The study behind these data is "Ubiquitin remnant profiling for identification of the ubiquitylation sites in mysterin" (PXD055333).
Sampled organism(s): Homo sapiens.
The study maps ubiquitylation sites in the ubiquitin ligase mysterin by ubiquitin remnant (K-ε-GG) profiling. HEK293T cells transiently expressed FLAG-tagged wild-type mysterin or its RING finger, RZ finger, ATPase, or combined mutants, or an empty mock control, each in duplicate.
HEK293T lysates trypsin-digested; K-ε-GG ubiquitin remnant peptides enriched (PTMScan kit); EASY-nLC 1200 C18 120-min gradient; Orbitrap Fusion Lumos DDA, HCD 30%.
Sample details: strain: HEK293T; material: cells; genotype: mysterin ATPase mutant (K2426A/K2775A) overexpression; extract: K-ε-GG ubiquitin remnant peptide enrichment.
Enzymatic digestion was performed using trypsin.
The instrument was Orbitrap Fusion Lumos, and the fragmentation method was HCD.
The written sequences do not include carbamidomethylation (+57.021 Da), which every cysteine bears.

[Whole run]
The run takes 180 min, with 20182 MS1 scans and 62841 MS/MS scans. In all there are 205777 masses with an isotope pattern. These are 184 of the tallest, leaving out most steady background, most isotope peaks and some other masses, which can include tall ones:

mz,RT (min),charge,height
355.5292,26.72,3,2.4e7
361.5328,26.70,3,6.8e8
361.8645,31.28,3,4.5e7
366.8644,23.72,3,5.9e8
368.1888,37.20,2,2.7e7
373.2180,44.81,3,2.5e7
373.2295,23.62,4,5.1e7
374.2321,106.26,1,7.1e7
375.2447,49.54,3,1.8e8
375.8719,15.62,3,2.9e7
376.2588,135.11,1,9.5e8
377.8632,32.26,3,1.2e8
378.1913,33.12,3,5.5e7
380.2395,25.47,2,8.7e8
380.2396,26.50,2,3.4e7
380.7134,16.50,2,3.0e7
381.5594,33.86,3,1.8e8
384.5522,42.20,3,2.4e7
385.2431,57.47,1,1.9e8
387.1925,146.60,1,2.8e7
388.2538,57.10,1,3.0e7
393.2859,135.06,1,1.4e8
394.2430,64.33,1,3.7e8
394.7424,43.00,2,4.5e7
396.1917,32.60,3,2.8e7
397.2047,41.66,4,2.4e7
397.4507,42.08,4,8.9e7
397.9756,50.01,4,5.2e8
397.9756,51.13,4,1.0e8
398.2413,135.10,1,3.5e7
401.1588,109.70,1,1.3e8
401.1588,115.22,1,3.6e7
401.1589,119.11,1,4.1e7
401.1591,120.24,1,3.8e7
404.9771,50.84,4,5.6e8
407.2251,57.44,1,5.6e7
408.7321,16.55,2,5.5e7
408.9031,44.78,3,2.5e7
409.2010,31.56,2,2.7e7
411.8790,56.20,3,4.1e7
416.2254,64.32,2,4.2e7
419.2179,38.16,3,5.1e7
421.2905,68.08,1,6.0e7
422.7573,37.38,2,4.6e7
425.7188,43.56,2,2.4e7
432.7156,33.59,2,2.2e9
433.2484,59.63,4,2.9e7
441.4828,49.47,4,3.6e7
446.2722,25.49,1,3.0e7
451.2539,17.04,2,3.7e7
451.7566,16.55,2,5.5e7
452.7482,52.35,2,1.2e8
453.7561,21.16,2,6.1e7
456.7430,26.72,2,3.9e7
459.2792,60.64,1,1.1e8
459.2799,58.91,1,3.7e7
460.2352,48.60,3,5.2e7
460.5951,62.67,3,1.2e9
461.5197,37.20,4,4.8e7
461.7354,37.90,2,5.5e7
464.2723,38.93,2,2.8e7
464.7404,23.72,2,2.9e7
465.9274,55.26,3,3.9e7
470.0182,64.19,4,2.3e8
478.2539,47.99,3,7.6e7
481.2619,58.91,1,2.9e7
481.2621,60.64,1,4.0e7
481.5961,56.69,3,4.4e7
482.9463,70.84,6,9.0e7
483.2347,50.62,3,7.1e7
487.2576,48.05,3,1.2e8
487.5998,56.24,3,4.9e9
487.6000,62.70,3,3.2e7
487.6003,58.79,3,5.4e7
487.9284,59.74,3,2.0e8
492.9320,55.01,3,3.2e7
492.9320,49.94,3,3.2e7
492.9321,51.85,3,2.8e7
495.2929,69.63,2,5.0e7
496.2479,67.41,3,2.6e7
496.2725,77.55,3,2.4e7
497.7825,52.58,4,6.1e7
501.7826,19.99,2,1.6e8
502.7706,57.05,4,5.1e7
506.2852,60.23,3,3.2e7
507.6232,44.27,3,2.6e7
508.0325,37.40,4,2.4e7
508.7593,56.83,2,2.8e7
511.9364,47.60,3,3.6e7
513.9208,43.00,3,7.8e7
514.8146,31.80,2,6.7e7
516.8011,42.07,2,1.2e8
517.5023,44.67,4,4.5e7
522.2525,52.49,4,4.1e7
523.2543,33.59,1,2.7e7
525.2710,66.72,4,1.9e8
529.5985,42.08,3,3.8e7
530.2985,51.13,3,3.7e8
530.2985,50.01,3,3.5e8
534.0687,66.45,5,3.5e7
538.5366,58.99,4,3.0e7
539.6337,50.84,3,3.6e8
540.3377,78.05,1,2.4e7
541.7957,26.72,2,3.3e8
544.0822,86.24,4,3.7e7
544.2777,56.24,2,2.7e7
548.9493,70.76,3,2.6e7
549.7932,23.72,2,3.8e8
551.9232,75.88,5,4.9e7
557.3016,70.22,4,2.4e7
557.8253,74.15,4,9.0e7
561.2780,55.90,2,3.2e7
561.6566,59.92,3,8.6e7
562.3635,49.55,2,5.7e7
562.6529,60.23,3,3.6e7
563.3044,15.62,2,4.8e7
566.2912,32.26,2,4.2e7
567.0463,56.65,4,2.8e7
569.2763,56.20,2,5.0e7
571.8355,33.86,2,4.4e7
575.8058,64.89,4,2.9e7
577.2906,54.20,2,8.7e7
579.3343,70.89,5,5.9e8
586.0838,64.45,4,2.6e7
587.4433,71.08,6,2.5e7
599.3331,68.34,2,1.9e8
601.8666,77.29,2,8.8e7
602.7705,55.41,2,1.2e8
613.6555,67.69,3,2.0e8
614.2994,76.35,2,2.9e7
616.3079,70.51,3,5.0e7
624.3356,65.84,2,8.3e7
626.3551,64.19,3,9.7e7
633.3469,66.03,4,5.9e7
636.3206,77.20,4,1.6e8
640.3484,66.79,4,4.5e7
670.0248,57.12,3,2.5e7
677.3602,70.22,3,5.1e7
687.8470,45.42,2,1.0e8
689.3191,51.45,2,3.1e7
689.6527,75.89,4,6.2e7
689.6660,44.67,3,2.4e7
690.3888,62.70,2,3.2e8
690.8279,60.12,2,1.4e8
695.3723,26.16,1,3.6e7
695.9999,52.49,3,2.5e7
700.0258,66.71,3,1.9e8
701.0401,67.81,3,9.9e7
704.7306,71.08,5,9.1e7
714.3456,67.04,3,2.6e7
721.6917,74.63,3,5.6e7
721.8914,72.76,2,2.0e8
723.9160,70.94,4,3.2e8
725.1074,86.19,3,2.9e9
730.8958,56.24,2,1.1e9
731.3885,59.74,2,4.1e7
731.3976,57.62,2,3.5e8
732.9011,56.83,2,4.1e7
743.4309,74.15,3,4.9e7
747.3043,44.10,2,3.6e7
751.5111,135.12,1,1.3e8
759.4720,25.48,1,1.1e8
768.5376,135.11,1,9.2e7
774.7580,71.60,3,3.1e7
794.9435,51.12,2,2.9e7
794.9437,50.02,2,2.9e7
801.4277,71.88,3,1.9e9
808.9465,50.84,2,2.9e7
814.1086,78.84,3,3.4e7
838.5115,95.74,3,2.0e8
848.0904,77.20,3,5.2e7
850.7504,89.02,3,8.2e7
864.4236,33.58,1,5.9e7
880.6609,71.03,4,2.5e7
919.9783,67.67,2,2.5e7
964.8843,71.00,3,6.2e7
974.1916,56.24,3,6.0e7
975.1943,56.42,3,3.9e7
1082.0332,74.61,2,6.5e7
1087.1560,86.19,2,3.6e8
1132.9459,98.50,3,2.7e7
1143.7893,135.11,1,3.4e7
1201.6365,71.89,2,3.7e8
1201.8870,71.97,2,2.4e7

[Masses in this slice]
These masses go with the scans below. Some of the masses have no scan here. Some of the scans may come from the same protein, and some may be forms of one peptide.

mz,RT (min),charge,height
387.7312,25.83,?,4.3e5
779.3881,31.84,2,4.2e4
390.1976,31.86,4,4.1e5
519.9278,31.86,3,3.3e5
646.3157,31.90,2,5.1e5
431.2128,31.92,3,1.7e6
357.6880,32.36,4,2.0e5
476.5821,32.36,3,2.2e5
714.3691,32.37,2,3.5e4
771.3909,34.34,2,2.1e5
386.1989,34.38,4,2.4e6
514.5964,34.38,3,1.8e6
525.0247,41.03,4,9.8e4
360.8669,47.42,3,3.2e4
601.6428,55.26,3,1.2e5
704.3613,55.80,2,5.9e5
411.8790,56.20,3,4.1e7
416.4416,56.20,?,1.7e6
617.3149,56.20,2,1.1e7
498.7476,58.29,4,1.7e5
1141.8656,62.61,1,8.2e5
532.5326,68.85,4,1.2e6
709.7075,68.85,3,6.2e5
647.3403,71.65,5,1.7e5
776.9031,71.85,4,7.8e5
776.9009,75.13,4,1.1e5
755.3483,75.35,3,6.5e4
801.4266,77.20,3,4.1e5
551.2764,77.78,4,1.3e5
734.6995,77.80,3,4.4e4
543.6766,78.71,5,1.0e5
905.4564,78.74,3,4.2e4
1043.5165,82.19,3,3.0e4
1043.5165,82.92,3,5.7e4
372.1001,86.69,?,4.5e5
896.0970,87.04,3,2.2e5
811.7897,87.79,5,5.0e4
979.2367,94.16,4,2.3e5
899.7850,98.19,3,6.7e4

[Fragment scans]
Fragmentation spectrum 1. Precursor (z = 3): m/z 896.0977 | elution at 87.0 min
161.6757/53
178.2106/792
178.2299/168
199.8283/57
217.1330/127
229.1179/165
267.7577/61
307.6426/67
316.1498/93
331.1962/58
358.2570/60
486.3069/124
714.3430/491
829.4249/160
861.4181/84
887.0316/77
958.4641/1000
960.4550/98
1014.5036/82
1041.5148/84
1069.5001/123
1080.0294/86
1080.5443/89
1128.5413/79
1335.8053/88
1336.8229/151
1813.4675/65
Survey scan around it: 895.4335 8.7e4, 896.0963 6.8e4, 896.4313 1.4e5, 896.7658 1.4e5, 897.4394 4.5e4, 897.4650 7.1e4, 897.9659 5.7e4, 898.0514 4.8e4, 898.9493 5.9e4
Best hit: LDSPDPFK[GG]LNDPFQPFPGNDSPK
Estimated probability: 0.90
Alternatives: none
From: Epidermal growth factor receptor substrate 15 (EPS15, P42566)
Assigned peaks: y3 at 331.1962; y7 at 714.3430; y8 at 861.4181; y9 at 958.4641; y18++ at 1080.0294; b2 at 229.1179; b3 at 316.1498; y10-NH3 at 1069.5001; y19-H2O++ at 1128.5413; int PFK[GG]LND at 829.4249

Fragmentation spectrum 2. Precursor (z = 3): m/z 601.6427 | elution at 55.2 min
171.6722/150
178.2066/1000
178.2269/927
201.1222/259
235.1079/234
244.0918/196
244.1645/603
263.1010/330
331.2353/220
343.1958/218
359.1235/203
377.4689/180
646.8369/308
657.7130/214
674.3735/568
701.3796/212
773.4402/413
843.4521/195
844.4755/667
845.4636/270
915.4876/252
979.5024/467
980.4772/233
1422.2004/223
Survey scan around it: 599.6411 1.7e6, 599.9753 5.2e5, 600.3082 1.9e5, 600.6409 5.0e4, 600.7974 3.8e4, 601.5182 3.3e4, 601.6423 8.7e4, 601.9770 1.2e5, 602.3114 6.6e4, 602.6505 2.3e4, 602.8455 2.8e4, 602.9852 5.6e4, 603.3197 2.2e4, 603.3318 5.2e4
Best hit: ASNEDVTK[GG]AVDITTPK
Estimated probability: 0.90
Alternatives: none
From: PC4 and SFRS1-interacting protein (PSIP1, O75475)
Assigned peaks: y2 at 244.1645; y6 at 674.3735; y7 at 773.4402; y8 at 844.4755; y12++ at 701.3796

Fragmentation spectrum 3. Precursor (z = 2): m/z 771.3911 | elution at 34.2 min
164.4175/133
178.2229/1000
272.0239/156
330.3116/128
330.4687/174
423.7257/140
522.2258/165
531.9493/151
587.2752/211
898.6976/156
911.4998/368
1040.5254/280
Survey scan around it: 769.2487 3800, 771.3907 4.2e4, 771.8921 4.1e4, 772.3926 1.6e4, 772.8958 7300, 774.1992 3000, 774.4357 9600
Best hit: MK[GG]QEPVKPEEGR
Estimated probability: 0.90
Alternatives: none
From: Transforming protein RhoA (RHOA, P61586)
Assigned peaks: y5 at 587.2752; y8 at 911.4998; y9 at 1040.5254

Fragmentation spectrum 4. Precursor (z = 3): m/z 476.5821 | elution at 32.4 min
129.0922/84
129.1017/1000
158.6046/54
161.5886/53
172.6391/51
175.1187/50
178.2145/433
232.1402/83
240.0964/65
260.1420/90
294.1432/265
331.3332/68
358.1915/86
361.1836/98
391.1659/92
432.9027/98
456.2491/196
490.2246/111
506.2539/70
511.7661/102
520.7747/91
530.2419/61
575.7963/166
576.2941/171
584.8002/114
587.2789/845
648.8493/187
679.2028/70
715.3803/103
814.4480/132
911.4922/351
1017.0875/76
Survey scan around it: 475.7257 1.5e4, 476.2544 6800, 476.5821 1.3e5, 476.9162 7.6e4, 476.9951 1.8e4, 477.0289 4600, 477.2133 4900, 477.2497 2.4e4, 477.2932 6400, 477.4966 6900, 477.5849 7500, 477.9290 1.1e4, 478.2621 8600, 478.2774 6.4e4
Best hit: MKQEPVKPEEGR
Estimated probability: 0.99
Alternatives: none
From: Transforming protein RhoA (RHOA, P61586)
Assigned peaks: y1 at 175.1187; y2 at 232.1402; y3 at 361.1836; y4 at 490.2246; y5 at 587.2789; y5++ at 294.1432; y6 at 715.3803; y6++ at 358.1915; y7 at 814.4480; y8 at 911.4922; y8++ at 456.2491; y9++ at 520.7747; y10++ at 584.8002; y11++ at 648.8493; y11+++ at 432.9027; b2 at 260.1420; y9-H2O++ at 511.7661; y10-H2O++ at 575.7963; y10-NH3++ at 576.2941

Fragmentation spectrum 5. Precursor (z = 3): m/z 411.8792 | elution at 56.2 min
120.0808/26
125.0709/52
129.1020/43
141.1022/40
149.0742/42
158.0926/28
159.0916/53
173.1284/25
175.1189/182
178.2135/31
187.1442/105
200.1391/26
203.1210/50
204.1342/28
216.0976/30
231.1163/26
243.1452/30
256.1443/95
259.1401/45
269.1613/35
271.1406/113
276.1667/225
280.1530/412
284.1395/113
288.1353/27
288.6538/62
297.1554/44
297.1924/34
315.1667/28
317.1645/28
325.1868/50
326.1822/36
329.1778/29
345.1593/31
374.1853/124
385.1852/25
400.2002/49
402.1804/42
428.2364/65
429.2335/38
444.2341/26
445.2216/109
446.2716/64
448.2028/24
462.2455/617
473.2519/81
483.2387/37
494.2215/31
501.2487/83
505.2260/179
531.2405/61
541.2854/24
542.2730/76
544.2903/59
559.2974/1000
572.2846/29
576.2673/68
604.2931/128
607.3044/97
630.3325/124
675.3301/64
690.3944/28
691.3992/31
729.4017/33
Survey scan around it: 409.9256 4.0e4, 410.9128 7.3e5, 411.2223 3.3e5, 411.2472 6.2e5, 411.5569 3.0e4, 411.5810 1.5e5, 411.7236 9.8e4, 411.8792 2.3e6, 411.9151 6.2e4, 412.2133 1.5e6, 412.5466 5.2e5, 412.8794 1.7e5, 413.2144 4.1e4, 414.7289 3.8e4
Best hit: MK[GG]MVAPWTR
Estimated probability: 0.99
Alternatives: none
From: Lysosomal-associated transmembrane protein 4B (LAPTM4B, Q86VI4)
Assigned peaks: y1 at 175.1189; y2 at 276.1667; y3 at 462.2455; y4 at 559.2974; y4++ at 280.1530; y5 at 630.3325; y6 at 729.4017; b2 at 374.1853; b3 at 505.2260; b4 at 604.2931; b5 at 675.3301; y1-NH3 at 158.0926; y2-NH3 at 259.1401; y3-H2O at 444.2341; y3-NH3 at 445.2216; y4-H2O at 541.2854; y4-NH3 at 542.2730; int MV-CO at 203.1210; int MV at 231.1163; int PW-CO at 256.1443; int PW at 284.1395; int WT at 288.1353; int PWT at 385.1852; int K[GG]MV at 473.2519; int K[GG]MVA at 544.2903; imm W at 159.0916

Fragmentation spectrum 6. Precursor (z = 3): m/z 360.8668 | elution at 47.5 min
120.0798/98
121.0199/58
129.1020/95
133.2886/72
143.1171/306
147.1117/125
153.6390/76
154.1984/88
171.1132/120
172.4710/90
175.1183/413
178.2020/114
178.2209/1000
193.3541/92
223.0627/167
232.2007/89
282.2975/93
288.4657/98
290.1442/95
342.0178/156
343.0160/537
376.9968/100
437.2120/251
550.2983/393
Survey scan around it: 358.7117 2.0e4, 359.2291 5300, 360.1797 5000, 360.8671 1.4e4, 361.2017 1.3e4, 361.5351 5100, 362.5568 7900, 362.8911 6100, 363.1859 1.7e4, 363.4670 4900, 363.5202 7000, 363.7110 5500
Best hit: unidentified

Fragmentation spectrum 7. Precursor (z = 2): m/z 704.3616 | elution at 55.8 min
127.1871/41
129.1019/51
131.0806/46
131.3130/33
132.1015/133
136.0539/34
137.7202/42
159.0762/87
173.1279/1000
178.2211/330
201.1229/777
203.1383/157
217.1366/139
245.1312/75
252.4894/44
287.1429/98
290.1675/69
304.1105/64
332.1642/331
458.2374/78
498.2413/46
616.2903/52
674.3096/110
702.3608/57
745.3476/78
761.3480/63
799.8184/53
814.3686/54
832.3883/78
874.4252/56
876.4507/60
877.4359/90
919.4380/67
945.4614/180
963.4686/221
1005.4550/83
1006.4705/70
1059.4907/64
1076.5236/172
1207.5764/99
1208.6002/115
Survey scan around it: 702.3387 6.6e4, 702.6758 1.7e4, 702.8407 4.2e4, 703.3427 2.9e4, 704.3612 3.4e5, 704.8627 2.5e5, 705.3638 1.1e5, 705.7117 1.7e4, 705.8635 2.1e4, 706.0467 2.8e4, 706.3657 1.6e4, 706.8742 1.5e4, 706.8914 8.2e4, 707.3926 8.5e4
Best hit: TVMLSK[GG]QSESAI
Estimated probability: 0.99
Alternatives: none
From: Choline/ethanolamine transporter FLVCR1 (FLVCR1, Q9Y5Y0)
Assigned peaks: y1 at 132.1015; y2 at 203.1383; y3 at 290.1675; y7 at 876.4507; y8 at 963.4686; y10 at 1207.5764; b2 at 201.1229; b3 at 332.1642; y6-H2O at 616.2903; y8-H2O at 945.4614; a2 at 173.1279; int SA-CO at 131.0806; int SA at 159.0762; int ML-CO at 217.1366; int ML at 245.1312; int SES at 304.1105; int SK[GG]Q at 458.2374

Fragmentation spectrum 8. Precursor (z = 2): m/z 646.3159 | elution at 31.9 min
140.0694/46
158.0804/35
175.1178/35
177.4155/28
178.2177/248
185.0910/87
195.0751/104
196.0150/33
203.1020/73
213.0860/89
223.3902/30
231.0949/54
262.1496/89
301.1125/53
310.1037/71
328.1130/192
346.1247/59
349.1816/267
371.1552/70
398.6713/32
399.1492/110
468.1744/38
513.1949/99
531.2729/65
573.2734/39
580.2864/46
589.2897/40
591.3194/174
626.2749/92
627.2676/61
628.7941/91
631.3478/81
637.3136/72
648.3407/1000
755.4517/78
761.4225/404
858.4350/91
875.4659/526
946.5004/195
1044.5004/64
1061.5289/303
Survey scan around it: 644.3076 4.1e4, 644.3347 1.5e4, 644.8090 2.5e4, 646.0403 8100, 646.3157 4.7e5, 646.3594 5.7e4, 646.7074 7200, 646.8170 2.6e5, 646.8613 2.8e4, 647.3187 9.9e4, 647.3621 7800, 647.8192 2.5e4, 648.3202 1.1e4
Best hit: ETDANLGK[GG]SSR
Estimated probability: 0.99
Alternatives: none
From: Vesicle transport through interaction with t-SNAREs homolog 1A (VTI1A, Q96AJ9)
Assigned peaks: y1 at 175.1178; y2 at 262.1496; y3 at 349.1816; y4 at 591.3194; y5 at 648.3407; y6 at 761.4225; y7 at 875.4659; y8 at 946.5004; y9 at 1061.5289; y9++ at 531.2729; b2 at 231.0949; b3 at 346.1247; y7-NH3 at 858.4350; y9-NH3 at 1044.5004; y10-NH3++ at 573.2734; b2-H2O at 213.0860; b3-H2O at 328.1130; b4-H2O at 399.1492; b5-H2O at 513.1949; b6-H2O at 626.2749; a2 at 203.1020; parent-H2O++ at 637.3136; int DAN at 301.1125

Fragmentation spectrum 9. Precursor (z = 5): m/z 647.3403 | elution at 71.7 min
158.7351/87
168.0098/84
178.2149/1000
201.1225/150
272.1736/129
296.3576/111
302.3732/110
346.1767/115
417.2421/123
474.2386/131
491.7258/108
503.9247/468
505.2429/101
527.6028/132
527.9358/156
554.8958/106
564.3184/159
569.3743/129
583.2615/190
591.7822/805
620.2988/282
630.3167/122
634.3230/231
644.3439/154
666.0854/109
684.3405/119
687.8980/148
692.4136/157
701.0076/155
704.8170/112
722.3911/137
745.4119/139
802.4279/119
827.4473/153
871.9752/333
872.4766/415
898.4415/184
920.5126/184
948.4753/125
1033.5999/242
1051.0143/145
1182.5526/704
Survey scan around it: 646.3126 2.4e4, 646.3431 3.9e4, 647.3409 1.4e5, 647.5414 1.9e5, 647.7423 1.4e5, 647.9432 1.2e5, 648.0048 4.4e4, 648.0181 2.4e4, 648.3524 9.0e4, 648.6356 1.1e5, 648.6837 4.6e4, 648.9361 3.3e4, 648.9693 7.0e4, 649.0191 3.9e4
Best hit: K[GG]YVKNTHATTHNAYDLEVIDIFKIER
Estimated probability: 0.70
Alternatives: KYVK[GG]NTHATTHNAYDLEVIDIFKIER - 0.20
From: Poly [ADP-ribose] polymerase 1 (PARP1, P09874)
Assigned peaks (first sequence): y3 at 417.2421; y5 at 692.4136; y7 at 920.5126; y8 at 1033.5999; y11++ at 687.8980; y12++ at 745.4119; b12+++ at 503.9247; b13+++ at 527.6028; b15+++ at 620.2988; b17++ at 1051.0143; b17+++ at 701.0076; b13+++ 13C at 527.9358

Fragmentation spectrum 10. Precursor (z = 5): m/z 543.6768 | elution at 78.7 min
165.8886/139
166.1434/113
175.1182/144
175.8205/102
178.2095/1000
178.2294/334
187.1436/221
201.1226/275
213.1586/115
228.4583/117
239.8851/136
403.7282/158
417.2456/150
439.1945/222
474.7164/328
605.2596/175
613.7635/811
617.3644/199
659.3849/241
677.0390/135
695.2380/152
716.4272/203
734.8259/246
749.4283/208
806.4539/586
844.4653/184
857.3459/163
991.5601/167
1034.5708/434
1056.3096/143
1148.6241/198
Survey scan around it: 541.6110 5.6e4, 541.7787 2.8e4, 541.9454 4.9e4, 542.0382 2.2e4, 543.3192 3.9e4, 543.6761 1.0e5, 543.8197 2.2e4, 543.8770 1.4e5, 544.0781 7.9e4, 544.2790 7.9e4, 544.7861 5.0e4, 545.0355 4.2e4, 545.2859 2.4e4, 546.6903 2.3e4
Best hit: NTHATTHNAYDLEVIDIFK[GG]IER
Estimated probability: 0.90
Alternatives: none
From: Poly [ADP-ribose] polymerase 1 (PARP1, P09874)
Assigned peaks: y1 at 175.1182; y3 at 417.2456; y4 at 659.3849; y5 at 806.4539; y5++ at 403.7282; y7 at 1034.5708; b8++ at 439.1945; b9++ at 474.7164; b11++ at 613.7635; b13++ at 734.8259; b11-NH3++ at 605.2596; int VI at 213.1586

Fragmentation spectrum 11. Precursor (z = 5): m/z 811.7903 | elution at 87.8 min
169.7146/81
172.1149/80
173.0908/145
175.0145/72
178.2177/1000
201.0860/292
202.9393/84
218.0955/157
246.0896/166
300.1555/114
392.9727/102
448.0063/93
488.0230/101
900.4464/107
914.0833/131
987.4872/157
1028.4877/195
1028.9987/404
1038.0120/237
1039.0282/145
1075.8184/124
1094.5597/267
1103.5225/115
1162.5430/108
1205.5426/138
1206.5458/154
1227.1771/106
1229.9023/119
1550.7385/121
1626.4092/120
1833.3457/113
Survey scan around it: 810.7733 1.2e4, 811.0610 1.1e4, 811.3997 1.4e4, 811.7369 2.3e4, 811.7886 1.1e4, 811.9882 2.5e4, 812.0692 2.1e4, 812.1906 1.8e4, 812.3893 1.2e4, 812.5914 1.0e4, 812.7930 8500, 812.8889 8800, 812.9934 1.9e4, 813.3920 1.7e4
Best hit: no peptide assigned

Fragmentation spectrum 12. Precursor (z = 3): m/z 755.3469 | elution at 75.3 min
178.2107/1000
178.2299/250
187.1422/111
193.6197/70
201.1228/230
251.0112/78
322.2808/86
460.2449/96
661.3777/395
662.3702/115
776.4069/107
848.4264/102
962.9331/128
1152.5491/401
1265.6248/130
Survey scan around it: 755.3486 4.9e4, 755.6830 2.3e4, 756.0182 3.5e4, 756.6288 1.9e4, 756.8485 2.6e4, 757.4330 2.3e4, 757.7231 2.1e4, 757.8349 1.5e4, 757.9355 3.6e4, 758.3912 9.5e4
Best hit: EVSYQNDYISSMADPFK[GG]R
Estimated probability: 0.60
Alternatives: none
From: Centriolin (CNTRL, Q7Z7A1), if the peptide is right
Assigned peaks: y4 at 661.3777; y5 at 776.4069; y9 at 1152.5491; y10 at 1265.6248; a2 at 201.1228

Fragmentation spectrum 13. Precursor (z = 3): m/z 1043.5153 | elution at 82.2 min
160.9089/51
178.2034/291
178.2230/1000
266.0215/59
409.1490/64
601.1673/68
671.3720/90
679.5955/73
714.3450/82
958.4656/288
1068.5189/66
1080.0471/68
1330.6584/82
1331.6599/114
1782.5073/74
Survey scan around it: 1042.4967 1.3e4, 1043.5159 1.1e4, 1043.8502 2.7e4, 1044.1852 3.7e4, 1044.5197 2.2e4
Against scan 1, this peptide measures about 442.25 Da heavier. Recurring here: scan 1's y7, y9 and y18++. Shifted by that mass: scan 1's b2 to 671.3720 (b6 here).
Best hit: SINKLDSPDPFK[GG]LNDPFQPFPGNDSPK
Estimated probability: 0.50
Alternatives: SINK[GG]LDSPDPFKLNDPFQPFPGNDSPK - 0.05
From: Epidermal growth factor receptor substrate 15 (EPS15, P42566), if the peptide is right
Assigned peaks (first sequence): y7 at 714.3450; y9 at 958.4656; y12 at 1330.6584; y18++ at 1080.0471; b6 at 671.3720; y10-H2O at 1068.5189; y12 13C at 1331.6599

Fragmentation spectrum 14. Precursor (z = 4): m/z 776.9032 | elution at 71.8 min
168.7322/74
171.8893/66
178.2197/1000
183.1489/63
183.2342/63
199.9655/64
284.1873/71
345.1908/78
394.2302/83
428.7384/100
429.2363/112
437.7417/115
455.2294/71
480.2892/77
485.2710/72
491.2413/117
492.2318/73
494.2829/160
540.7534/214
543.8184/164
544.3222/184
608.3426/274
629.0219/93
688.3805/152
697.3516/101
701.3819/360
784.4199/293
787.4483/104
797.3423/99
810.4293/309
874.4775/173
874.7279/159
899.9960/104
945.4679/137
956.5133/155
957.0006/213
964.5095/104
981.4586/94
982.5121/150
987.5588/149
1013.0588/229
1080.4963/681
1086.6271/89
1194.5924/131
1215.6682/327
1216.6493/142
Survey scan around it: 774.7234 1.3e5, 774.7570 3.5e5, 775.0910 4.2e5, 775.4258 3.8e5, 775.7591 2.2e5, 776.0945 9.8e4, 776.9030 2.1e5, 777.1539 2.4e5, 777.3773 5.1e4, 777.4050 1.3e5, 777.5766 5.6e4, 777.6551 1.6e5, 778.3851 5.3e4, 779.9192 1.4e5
Best hit: GLEPPDM[Oxidation]PSPILQNEAALEVLQESIK[GG]R
Estimated probability: 0.55
Alternatives: none
From: TAF5-like RNA polymerase II p300/CBP-associated factor-associated factor 65 kDa subunit 5L (TAF5L, O75529), if the peptide is right
Assigned peaks: y6 at 874.4775; y6++ at 437.7417; y7 at 987.5588; y7++ at 494.2829; y8 at 1086.6271; y8++ at 543.8184; y9 at 1215.6682; y9++ at 608.3426; y6-H2O++ at 428.7384; y8++ 13C at 544.3222

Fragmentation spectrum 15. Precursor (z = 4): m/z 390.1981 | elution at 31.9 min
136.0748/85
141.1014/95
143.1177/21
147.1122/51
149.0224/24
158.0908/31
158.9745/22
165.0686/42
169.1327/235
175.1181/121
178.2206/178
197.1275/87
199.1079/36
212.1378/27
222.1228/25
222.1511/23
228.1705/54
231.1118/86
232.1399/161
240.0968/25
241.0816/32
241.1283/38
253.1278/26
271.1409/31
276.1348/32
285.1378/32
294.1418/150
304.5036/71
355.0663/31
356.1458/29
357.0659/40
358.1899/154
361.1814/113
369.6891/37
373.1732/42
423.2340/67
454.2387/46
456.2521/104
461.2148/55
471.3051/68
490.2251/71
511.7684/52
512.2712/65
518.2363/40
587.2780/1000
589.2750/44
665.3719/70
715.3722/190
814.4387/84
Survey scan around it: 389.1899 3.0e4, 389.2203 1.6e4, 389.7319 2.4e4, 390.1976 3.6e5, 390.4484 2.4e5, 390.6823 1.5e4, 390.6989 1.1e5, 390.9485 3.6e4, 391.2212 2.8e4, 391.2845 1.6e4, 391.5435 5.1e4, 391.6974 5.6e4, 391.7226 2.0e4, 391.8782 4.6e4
Against scan 4, the neutral mass is about 130.04 Da heavier. Recurring here: scan 4's y3, y4, y5, y5++, y6, y6++, y7 and y8++.
Best hit: M[Oxidation]K[GG]QEPVKPEEGR
Estimated probability: 0.99
Alternatives: none
From: Transforming protein RhoA (RHOA, P61586)
Assigned peaks: y1 at 175.1181; y2 at 232.1399; y3 at 361.1814; y4 at 490.2251; y5 at 587.2780; y5++ at 294.1418; y6 at 715.3722; y6++ at 358.1899; y7 at 814.4387; y8++ at 456.2521; y8+++ at 304.5036; b3 at 518.2363; y1-NH3 at 158.0908; y5-H2O++ at 285.1378; y9-H2O++ at 511.7684; b3-CH4SO at 454.2387; int PV-CO at 169.1327; int PV at 197.1275; int VK at 228.1705; int PEE at 356.1458; y9-H2O++ 13C at 512.2712

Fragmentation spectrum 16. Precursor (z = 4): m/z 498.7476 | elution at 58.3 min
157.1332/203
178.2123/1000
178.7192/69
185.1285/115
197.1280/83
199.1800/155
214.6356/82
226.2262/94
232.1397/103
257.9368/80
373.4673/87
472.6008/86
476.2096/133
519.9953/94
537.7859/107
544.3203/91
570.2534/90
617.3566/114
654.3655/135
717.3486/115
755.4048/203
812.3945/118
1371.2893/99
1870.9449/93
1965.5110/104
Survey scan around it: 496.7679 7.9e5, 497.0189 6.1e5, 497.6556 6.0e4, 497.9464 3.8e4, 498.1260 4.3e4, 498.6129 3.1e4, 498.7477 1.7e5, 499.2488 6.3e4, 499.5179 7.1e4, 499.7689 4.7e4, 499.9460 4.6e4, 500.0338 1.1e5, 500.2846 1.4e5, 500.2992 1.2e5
Best hit: AIK[GG]EMGFTNMTEIQHK
Estimated probability: 0.60
Alternatives: none
From: ATP-dependent RNA helicase DDX18 (DDX18, Q9NVP1), if the peptide is right
Assigned peaks: y5 at 654.3655; y6 at 755.4048; b2 at 185.1285; a2 at 157.1332

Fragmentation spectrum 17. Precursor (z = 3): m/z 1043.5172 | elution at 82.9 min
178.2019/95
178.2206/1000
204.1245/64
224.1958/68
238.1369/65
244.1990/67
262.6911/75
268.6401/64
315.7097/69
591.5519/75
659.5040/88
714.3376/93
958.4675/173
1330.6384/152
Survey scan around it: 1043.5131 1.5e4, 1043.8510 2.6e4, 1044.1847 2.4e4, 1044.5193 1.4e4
Best hit: SINK[GG]LDSPDPFKLNDPFQPFPGNDSPK
Estimated probability: 0.35
Alternatives: SINKLDSPDPFK[GG]LNDPFQPFPGNDSPK - 0.25
From: Epidermal growth factor receptor substrate 15 (EPS15, P42566), if the peptide is right
Assigned peaks (first sequence): y7 at 714.3376; y9 at 958.4675; y12 at 1330.6384

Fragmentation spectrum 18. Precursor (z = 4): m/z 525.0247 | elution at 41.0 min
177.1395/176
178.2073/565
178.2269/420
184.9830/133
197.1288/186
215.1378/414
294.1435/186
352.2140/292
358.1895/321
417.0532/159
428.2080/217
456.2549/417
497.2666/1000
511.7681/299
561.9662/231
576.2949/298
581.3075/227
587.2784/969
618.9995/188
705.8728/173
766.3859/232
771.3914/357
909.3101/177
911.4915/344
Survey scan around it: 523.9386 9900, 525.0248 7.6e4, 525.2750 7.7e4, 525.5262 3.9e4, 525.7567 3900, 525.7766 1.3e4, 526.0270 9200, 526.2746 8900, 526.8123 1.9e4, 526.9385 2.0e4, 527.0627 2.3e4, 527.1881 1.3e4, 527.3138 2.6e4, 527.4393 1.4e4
Best hit: ELAK[GG]MK[GG]QEPVKPEEGR
Estimated probability: 0.35
Alternatives: none
From: Transforming protein RhoA (RHOA, P61586), if the peptide is right
Assigned peaks: y5 at 587.2784; y5++ at 294.1435; y6++ at 358.1895; y8 at 911.4915; y8++ at 456.2549; y11++ at 705.8728; y12++ at 771.3914; y14+++ at 618.9995; y9-H2O++ at 511.7681; y10-NH3++ at 576.2949; a2 at 215.1378; int PV at 197.1288

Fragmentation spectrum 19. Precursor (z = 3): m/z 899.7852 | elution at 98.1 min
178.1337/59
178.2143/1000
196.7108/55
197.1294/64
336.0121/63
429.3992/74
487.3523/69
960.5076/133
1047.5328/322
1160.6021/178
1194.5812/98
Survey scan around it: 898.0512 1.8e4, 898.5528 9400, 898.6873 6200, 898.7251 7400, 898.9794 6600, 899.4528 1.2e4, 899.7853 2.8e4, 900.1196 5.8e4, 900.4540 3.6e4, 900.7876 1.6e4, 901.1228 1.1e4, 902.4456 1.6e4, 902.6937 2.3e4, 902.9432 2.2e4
Best hit: VPLSEFDFSWSK[GG]ISDIQSQLEK
Estimated probability: 0.60
Alternatives: none
From: ATP-dependent RNA helicase DDX18 (DDX18, Q9NVP1), if the peptide is right
Assigned peaks: y8 at 960.5076; y9 at 1047.5328; y10 at 1160.6021; y19++ at 1194.5812; b2 at 197.1294

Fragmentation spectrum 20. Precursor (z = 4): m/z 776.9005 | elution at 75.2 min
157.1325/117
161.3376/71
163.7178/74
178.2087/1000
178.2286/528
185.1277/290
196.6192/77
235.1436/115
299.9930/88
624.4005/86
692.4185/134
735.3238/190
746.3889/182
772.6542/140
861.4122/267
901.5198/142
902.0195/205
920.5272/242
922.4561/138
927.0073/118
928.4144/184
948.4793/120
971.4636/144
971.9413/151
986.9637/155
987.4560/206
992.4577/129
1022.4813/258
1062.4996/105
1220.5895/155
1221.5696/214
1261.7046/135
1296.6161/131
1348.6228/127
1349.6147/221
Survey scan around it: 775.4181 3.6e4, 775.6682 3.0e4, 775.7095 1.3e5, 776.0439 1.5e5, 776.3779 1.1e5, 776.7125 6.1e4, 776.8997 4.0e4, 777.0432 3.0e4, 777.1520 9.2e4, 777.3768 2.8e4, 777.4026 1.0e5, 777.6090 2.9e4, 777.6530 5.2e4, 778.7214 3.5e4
Best hit: YVK[GG]NTHATTHNAYDLEVIDIFKIER
Estimated probability: 0.60
Alternatives: none
From: Poly [ADP-ribose] polymerase 1 (PARP1, P09874), if the peptide is right
Assigned peaks: y5 at 692.4185; y7 at 920.5272; y10 at 1261.7046; b15++ at 922.4561; b16++ at 986.9637; a2 at 235.1436; parent-NH3++++ at 772.6542

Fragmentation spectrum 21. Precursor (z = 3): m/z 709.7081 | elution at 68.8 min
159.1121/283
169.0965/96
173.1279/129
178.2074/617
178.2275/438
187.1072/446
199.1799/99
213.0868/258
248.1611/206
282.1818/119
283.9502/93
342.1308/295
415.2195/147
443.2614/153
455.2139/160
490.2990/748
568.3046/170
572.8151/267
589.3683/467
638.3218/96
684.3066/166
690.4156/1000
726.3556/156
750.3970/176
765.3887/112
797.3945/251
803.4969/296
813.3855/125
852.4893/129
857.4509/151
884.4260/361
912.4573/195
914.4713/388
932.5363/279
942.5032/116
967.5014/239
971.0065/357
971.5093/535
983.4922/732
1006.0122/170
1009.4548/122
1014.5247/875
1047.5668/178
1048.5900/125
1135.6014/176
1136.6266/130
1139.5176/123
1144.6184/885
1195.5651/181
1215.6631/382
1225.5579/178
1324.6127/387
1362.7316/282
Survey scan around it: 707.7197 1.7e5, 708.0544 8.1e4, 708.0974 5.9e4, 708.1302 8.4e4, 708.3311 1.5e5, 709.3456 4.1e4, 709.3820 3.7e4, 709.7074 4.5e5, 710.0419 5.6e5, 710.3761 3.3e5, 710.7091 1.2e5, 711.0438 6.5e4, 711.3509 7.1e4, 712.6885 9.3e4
Best hit: VSLDVNHFAPDELTVK[GG]TK
Estimated probability: 0.99
Alternatives: none
From: Heat shock protein beta-1 (HSPB1, P04792)
Assigned peaks: y2 at 248.1611; y3 at 490.2990; y4 at 589.3683; y5 at 690.4156; y6 at 803.4969; y7 at 932.5363; y8 at 1047.5668; y9 at 1144.6184; y9++ at 572.8151; y10 at 1215.6631; y11 at 1362.7316; y12++ at 750.3970; y15++ at 914.4713; y16++ at 971.0065; y17++ at 1014.5247; b2 at 187.1072; b4 at 415.2195; b7 at 765.3887; b8 at 912.4573; b9 at 983.4922; b11 at 1195.5651; b12 at 1324.6127; y17-NH3++ at 1006.0122; b2-H2O at 169.0965; b3-H2O at 282.1818; a2 at 159.1121; int PD at 213.0868; int PDE at 342.1308; int TVK[GG] at 443.2614; int PDEL at 455.2139; y16++ 13C at 971.5093

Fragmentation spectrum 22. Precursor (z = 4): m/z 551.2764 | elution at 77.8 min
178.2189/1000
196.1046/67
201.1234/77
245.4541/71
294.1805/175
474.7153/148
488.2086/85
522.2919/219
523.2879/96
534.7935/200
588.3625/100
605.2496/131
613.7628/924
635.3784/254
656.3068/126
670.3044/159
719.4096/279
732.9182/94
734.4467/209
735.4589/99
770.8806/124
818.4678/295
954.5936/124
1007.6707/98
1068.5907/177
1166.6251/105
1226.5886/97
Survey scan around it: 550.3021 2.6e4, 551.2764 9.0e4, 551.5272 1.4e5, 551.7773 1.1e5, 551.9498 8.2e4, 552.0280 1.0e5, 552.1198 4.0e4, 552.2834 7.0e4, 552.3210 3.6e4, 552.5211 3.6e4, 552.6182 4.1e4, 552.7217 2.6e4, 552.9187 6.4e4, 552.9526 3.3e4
Compared with scan 10, this peptide measures about 512.27 Da lighter. The peaks in common include scan 10's b9++ and b11++. Shifted by that mass: scan 10's y5 to 294.1805 (y2 here), y7 to 522.2919 (y4 here).
Best hit: NTHATTHNAYDLEVIDIFK
Estimated probability: 0.90
Alternatives: none
From: Poly [ADP-ribose] polymerase 1 (PARP1, P09874)
Assigned peaks: y2 at 294.1805; y4 at 522.2919; y5 at 635.3784; y6 at 734.4467; b9++ at 474.7153; b11++ at 613.7628; b12++ at 670.3044; b11-NH3++ at 605.2496

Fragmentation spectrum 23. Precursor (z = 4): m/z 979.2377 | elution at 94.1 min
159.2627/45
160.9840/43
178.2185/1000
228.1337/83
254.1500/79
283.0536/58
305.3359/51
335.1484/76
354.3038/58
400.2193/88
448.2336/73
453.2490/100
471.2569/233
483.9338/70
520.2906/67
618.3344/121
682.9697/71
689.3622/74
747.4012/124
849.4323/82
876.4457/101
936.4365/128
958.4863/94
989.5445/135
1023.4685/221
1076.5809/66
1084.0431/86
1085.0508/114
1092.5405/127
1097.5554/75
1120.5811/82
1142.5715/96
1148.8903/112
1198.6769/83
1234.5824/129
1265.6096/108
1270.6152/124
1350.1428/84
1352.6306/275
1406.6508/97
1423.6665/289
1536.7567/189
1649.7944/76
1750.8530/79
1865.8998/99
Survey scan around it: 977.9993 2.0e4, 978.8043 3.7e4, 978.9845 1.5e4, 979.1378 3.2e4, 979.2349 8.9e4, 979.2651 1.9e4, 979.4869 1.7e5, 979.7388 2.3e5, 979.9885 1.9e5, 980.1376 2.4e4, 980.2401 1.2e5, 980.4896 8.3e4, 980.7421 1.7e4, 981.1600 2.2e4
Best hit: ATVQAPGPPGLLDGTADDATTVDTLLASK[GG]SSCAGLLCR
Estimated probability: 0.90
Alternatives: none
From: Integrator complex assembly factor BRAT1 (BRAT1, Q6PJG6)
Assigned peaks: y2 at 335.1484; y3 at 448.2336; y5 at 618.3344; y8 at 936.4365; y9 at 1023.4685; y10 at 1265.6096; y11 at 1352.6306; y12 at 1423.6665; y13 at 1536.7567; y16 at 1865.8998; y18+++ at 689.3622; y19++ at 1084.0431; y22++ at 1234.5824; y26++ at 1406.6508; b4 at 400.2193; b5 at 471.2569; b10 at 876.4457; b11 at 989.5445; b3-H2O at 254.1500; b5-H2O at 453.2490; int VQ at 228.1337

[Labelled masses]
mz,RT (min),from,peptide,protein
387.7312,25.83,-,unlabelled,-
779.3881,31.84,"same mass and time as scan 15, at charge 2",M[Oxidation]K[GG]QEPVKPEEGR,RHOA
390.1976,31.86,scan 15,M[Oxidation]K[GG]QEPVKPEEGR,RHOA
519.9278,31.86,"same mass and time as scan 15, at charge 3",M[Oxidation]K[GG]QEPVKPEEGR,RHOA
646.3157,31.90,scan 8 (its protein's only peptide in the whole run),ETDANLGK[GG]SSR,VTI1A (rests on one peptide)
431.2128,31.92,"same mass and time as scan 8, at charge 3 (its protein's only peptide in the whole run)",ETDANLGK[GG]SSR,VTI1A (rests on one peptide)
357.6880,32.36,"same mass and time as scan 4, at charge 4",MKQEPVKPEEGR,RHOA
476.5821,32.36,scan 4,MKQEPVKPEEGR,RHOA
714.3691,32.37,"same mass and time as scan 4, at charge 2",MKQEPVKPEEGR,RHOA
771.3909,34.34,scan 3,MK[GG]QEPVKPEEGR,RHOA
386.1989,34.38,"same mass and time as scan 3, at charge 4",MK[GG]QEPVKPEEGR,RHOA
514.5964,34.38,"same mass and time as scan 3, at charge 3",MK[GG]QEPVKPEEGR,RHOA
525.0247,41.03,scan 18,ELAK[GG]MK[GG]QEPVKPEEGR (only a guess),"RHOA, if the peptide is right"
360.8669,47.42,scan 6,unlabelled,-
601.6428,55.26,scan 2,ASNEDVTK[GG]AVDITTPK,PSIP1
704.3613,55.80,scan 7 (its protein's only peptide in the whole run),TVMLSK[GG]QSESAI,FLVCR1 (rests on one peptide)
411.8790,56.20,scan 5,MK[GG]MVAPWTR,LAPTM4B
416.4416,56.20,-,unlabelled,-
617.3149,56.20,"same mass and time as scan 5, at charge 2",MK[GG]MVAPWTR,LAPTM4B
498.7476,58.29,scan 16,AIK[GG]EMGFTNMTEIQHK (uncertain),"DDX18, if the peptide is right"
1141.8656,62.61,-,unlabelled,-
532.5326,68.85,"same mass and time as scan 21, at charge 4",VSLDVNHFAPDELTVK[GG]TK,HSPB1
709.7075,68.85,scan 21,VSLDVNHFAPDELTVK[GG]TK,HSPB1
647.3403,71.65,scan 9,K[GG]YVKNTHATTHNAYDLEVIDIFKIER (site uncertain),PARP1
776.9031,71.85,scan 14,GLEPPDM[Oxidation]PSPILQNEAALEVLQESIK[GG]R (uncertain),"TAF5L, if the peptide is right"
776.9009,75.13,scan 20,YVK[GG]NTHATTHNAYDLEVIDIFKIER (uncertain),"PARP1, if the peptide is right"
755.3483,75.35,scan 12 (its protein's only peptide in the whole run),EVSYQNDYISSMADPFK[GG]R (uncertain),"CNTRL, if the peptide is right (rests on one peptide)"
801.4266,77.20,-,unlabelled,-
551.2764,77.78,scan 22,NTHATTHNAYDLEVIDIFK,PARP1
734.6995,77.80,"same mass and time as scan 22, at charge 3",NTHATTHNAYDLEVIDIFK,PARP1
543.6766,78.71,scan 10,NTHATTHNAYDLEVIDIFK[GG]IER,PARP1
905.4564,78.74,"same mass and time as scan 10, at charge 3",NTHATTHNAYDLEVIDIFK[GG]IER,PARP1
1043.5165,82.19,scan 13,SINKLDSPDPFK[GG]LNDPFQPFPGNDSPK (uncertain),"EPS15, if the peptide is right"
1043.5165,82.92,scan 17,SINK[GG]LDSPDPFKLNDPFQPFPGNDSPK (only a guess),"EPS15, if the peptide is right"
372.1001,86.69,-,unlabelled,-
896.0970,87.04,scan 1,LDSPDPFK[GG]LNDPFQPFPGNDSPK,EPS15
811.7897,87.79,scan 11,unlabelled,-
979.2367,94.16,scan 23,ATVQAPGPPGLLDGTADDATTVDTLLASK[GG]SSCAGLLCR,BRAT1
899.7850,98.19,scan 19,VPLSEFDFSWSK[GG]ISDIQSQLEK (uncertain),"DDX18, if the peptide is right"

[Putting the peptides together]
- Scans 9, 10 and 22: 3 peptides of Poly [ADP-ribose] polymerase 1 (PARP1, P09874). These scans cover residues 816-841 of its 1014 residues. Scan 20 may belong here too.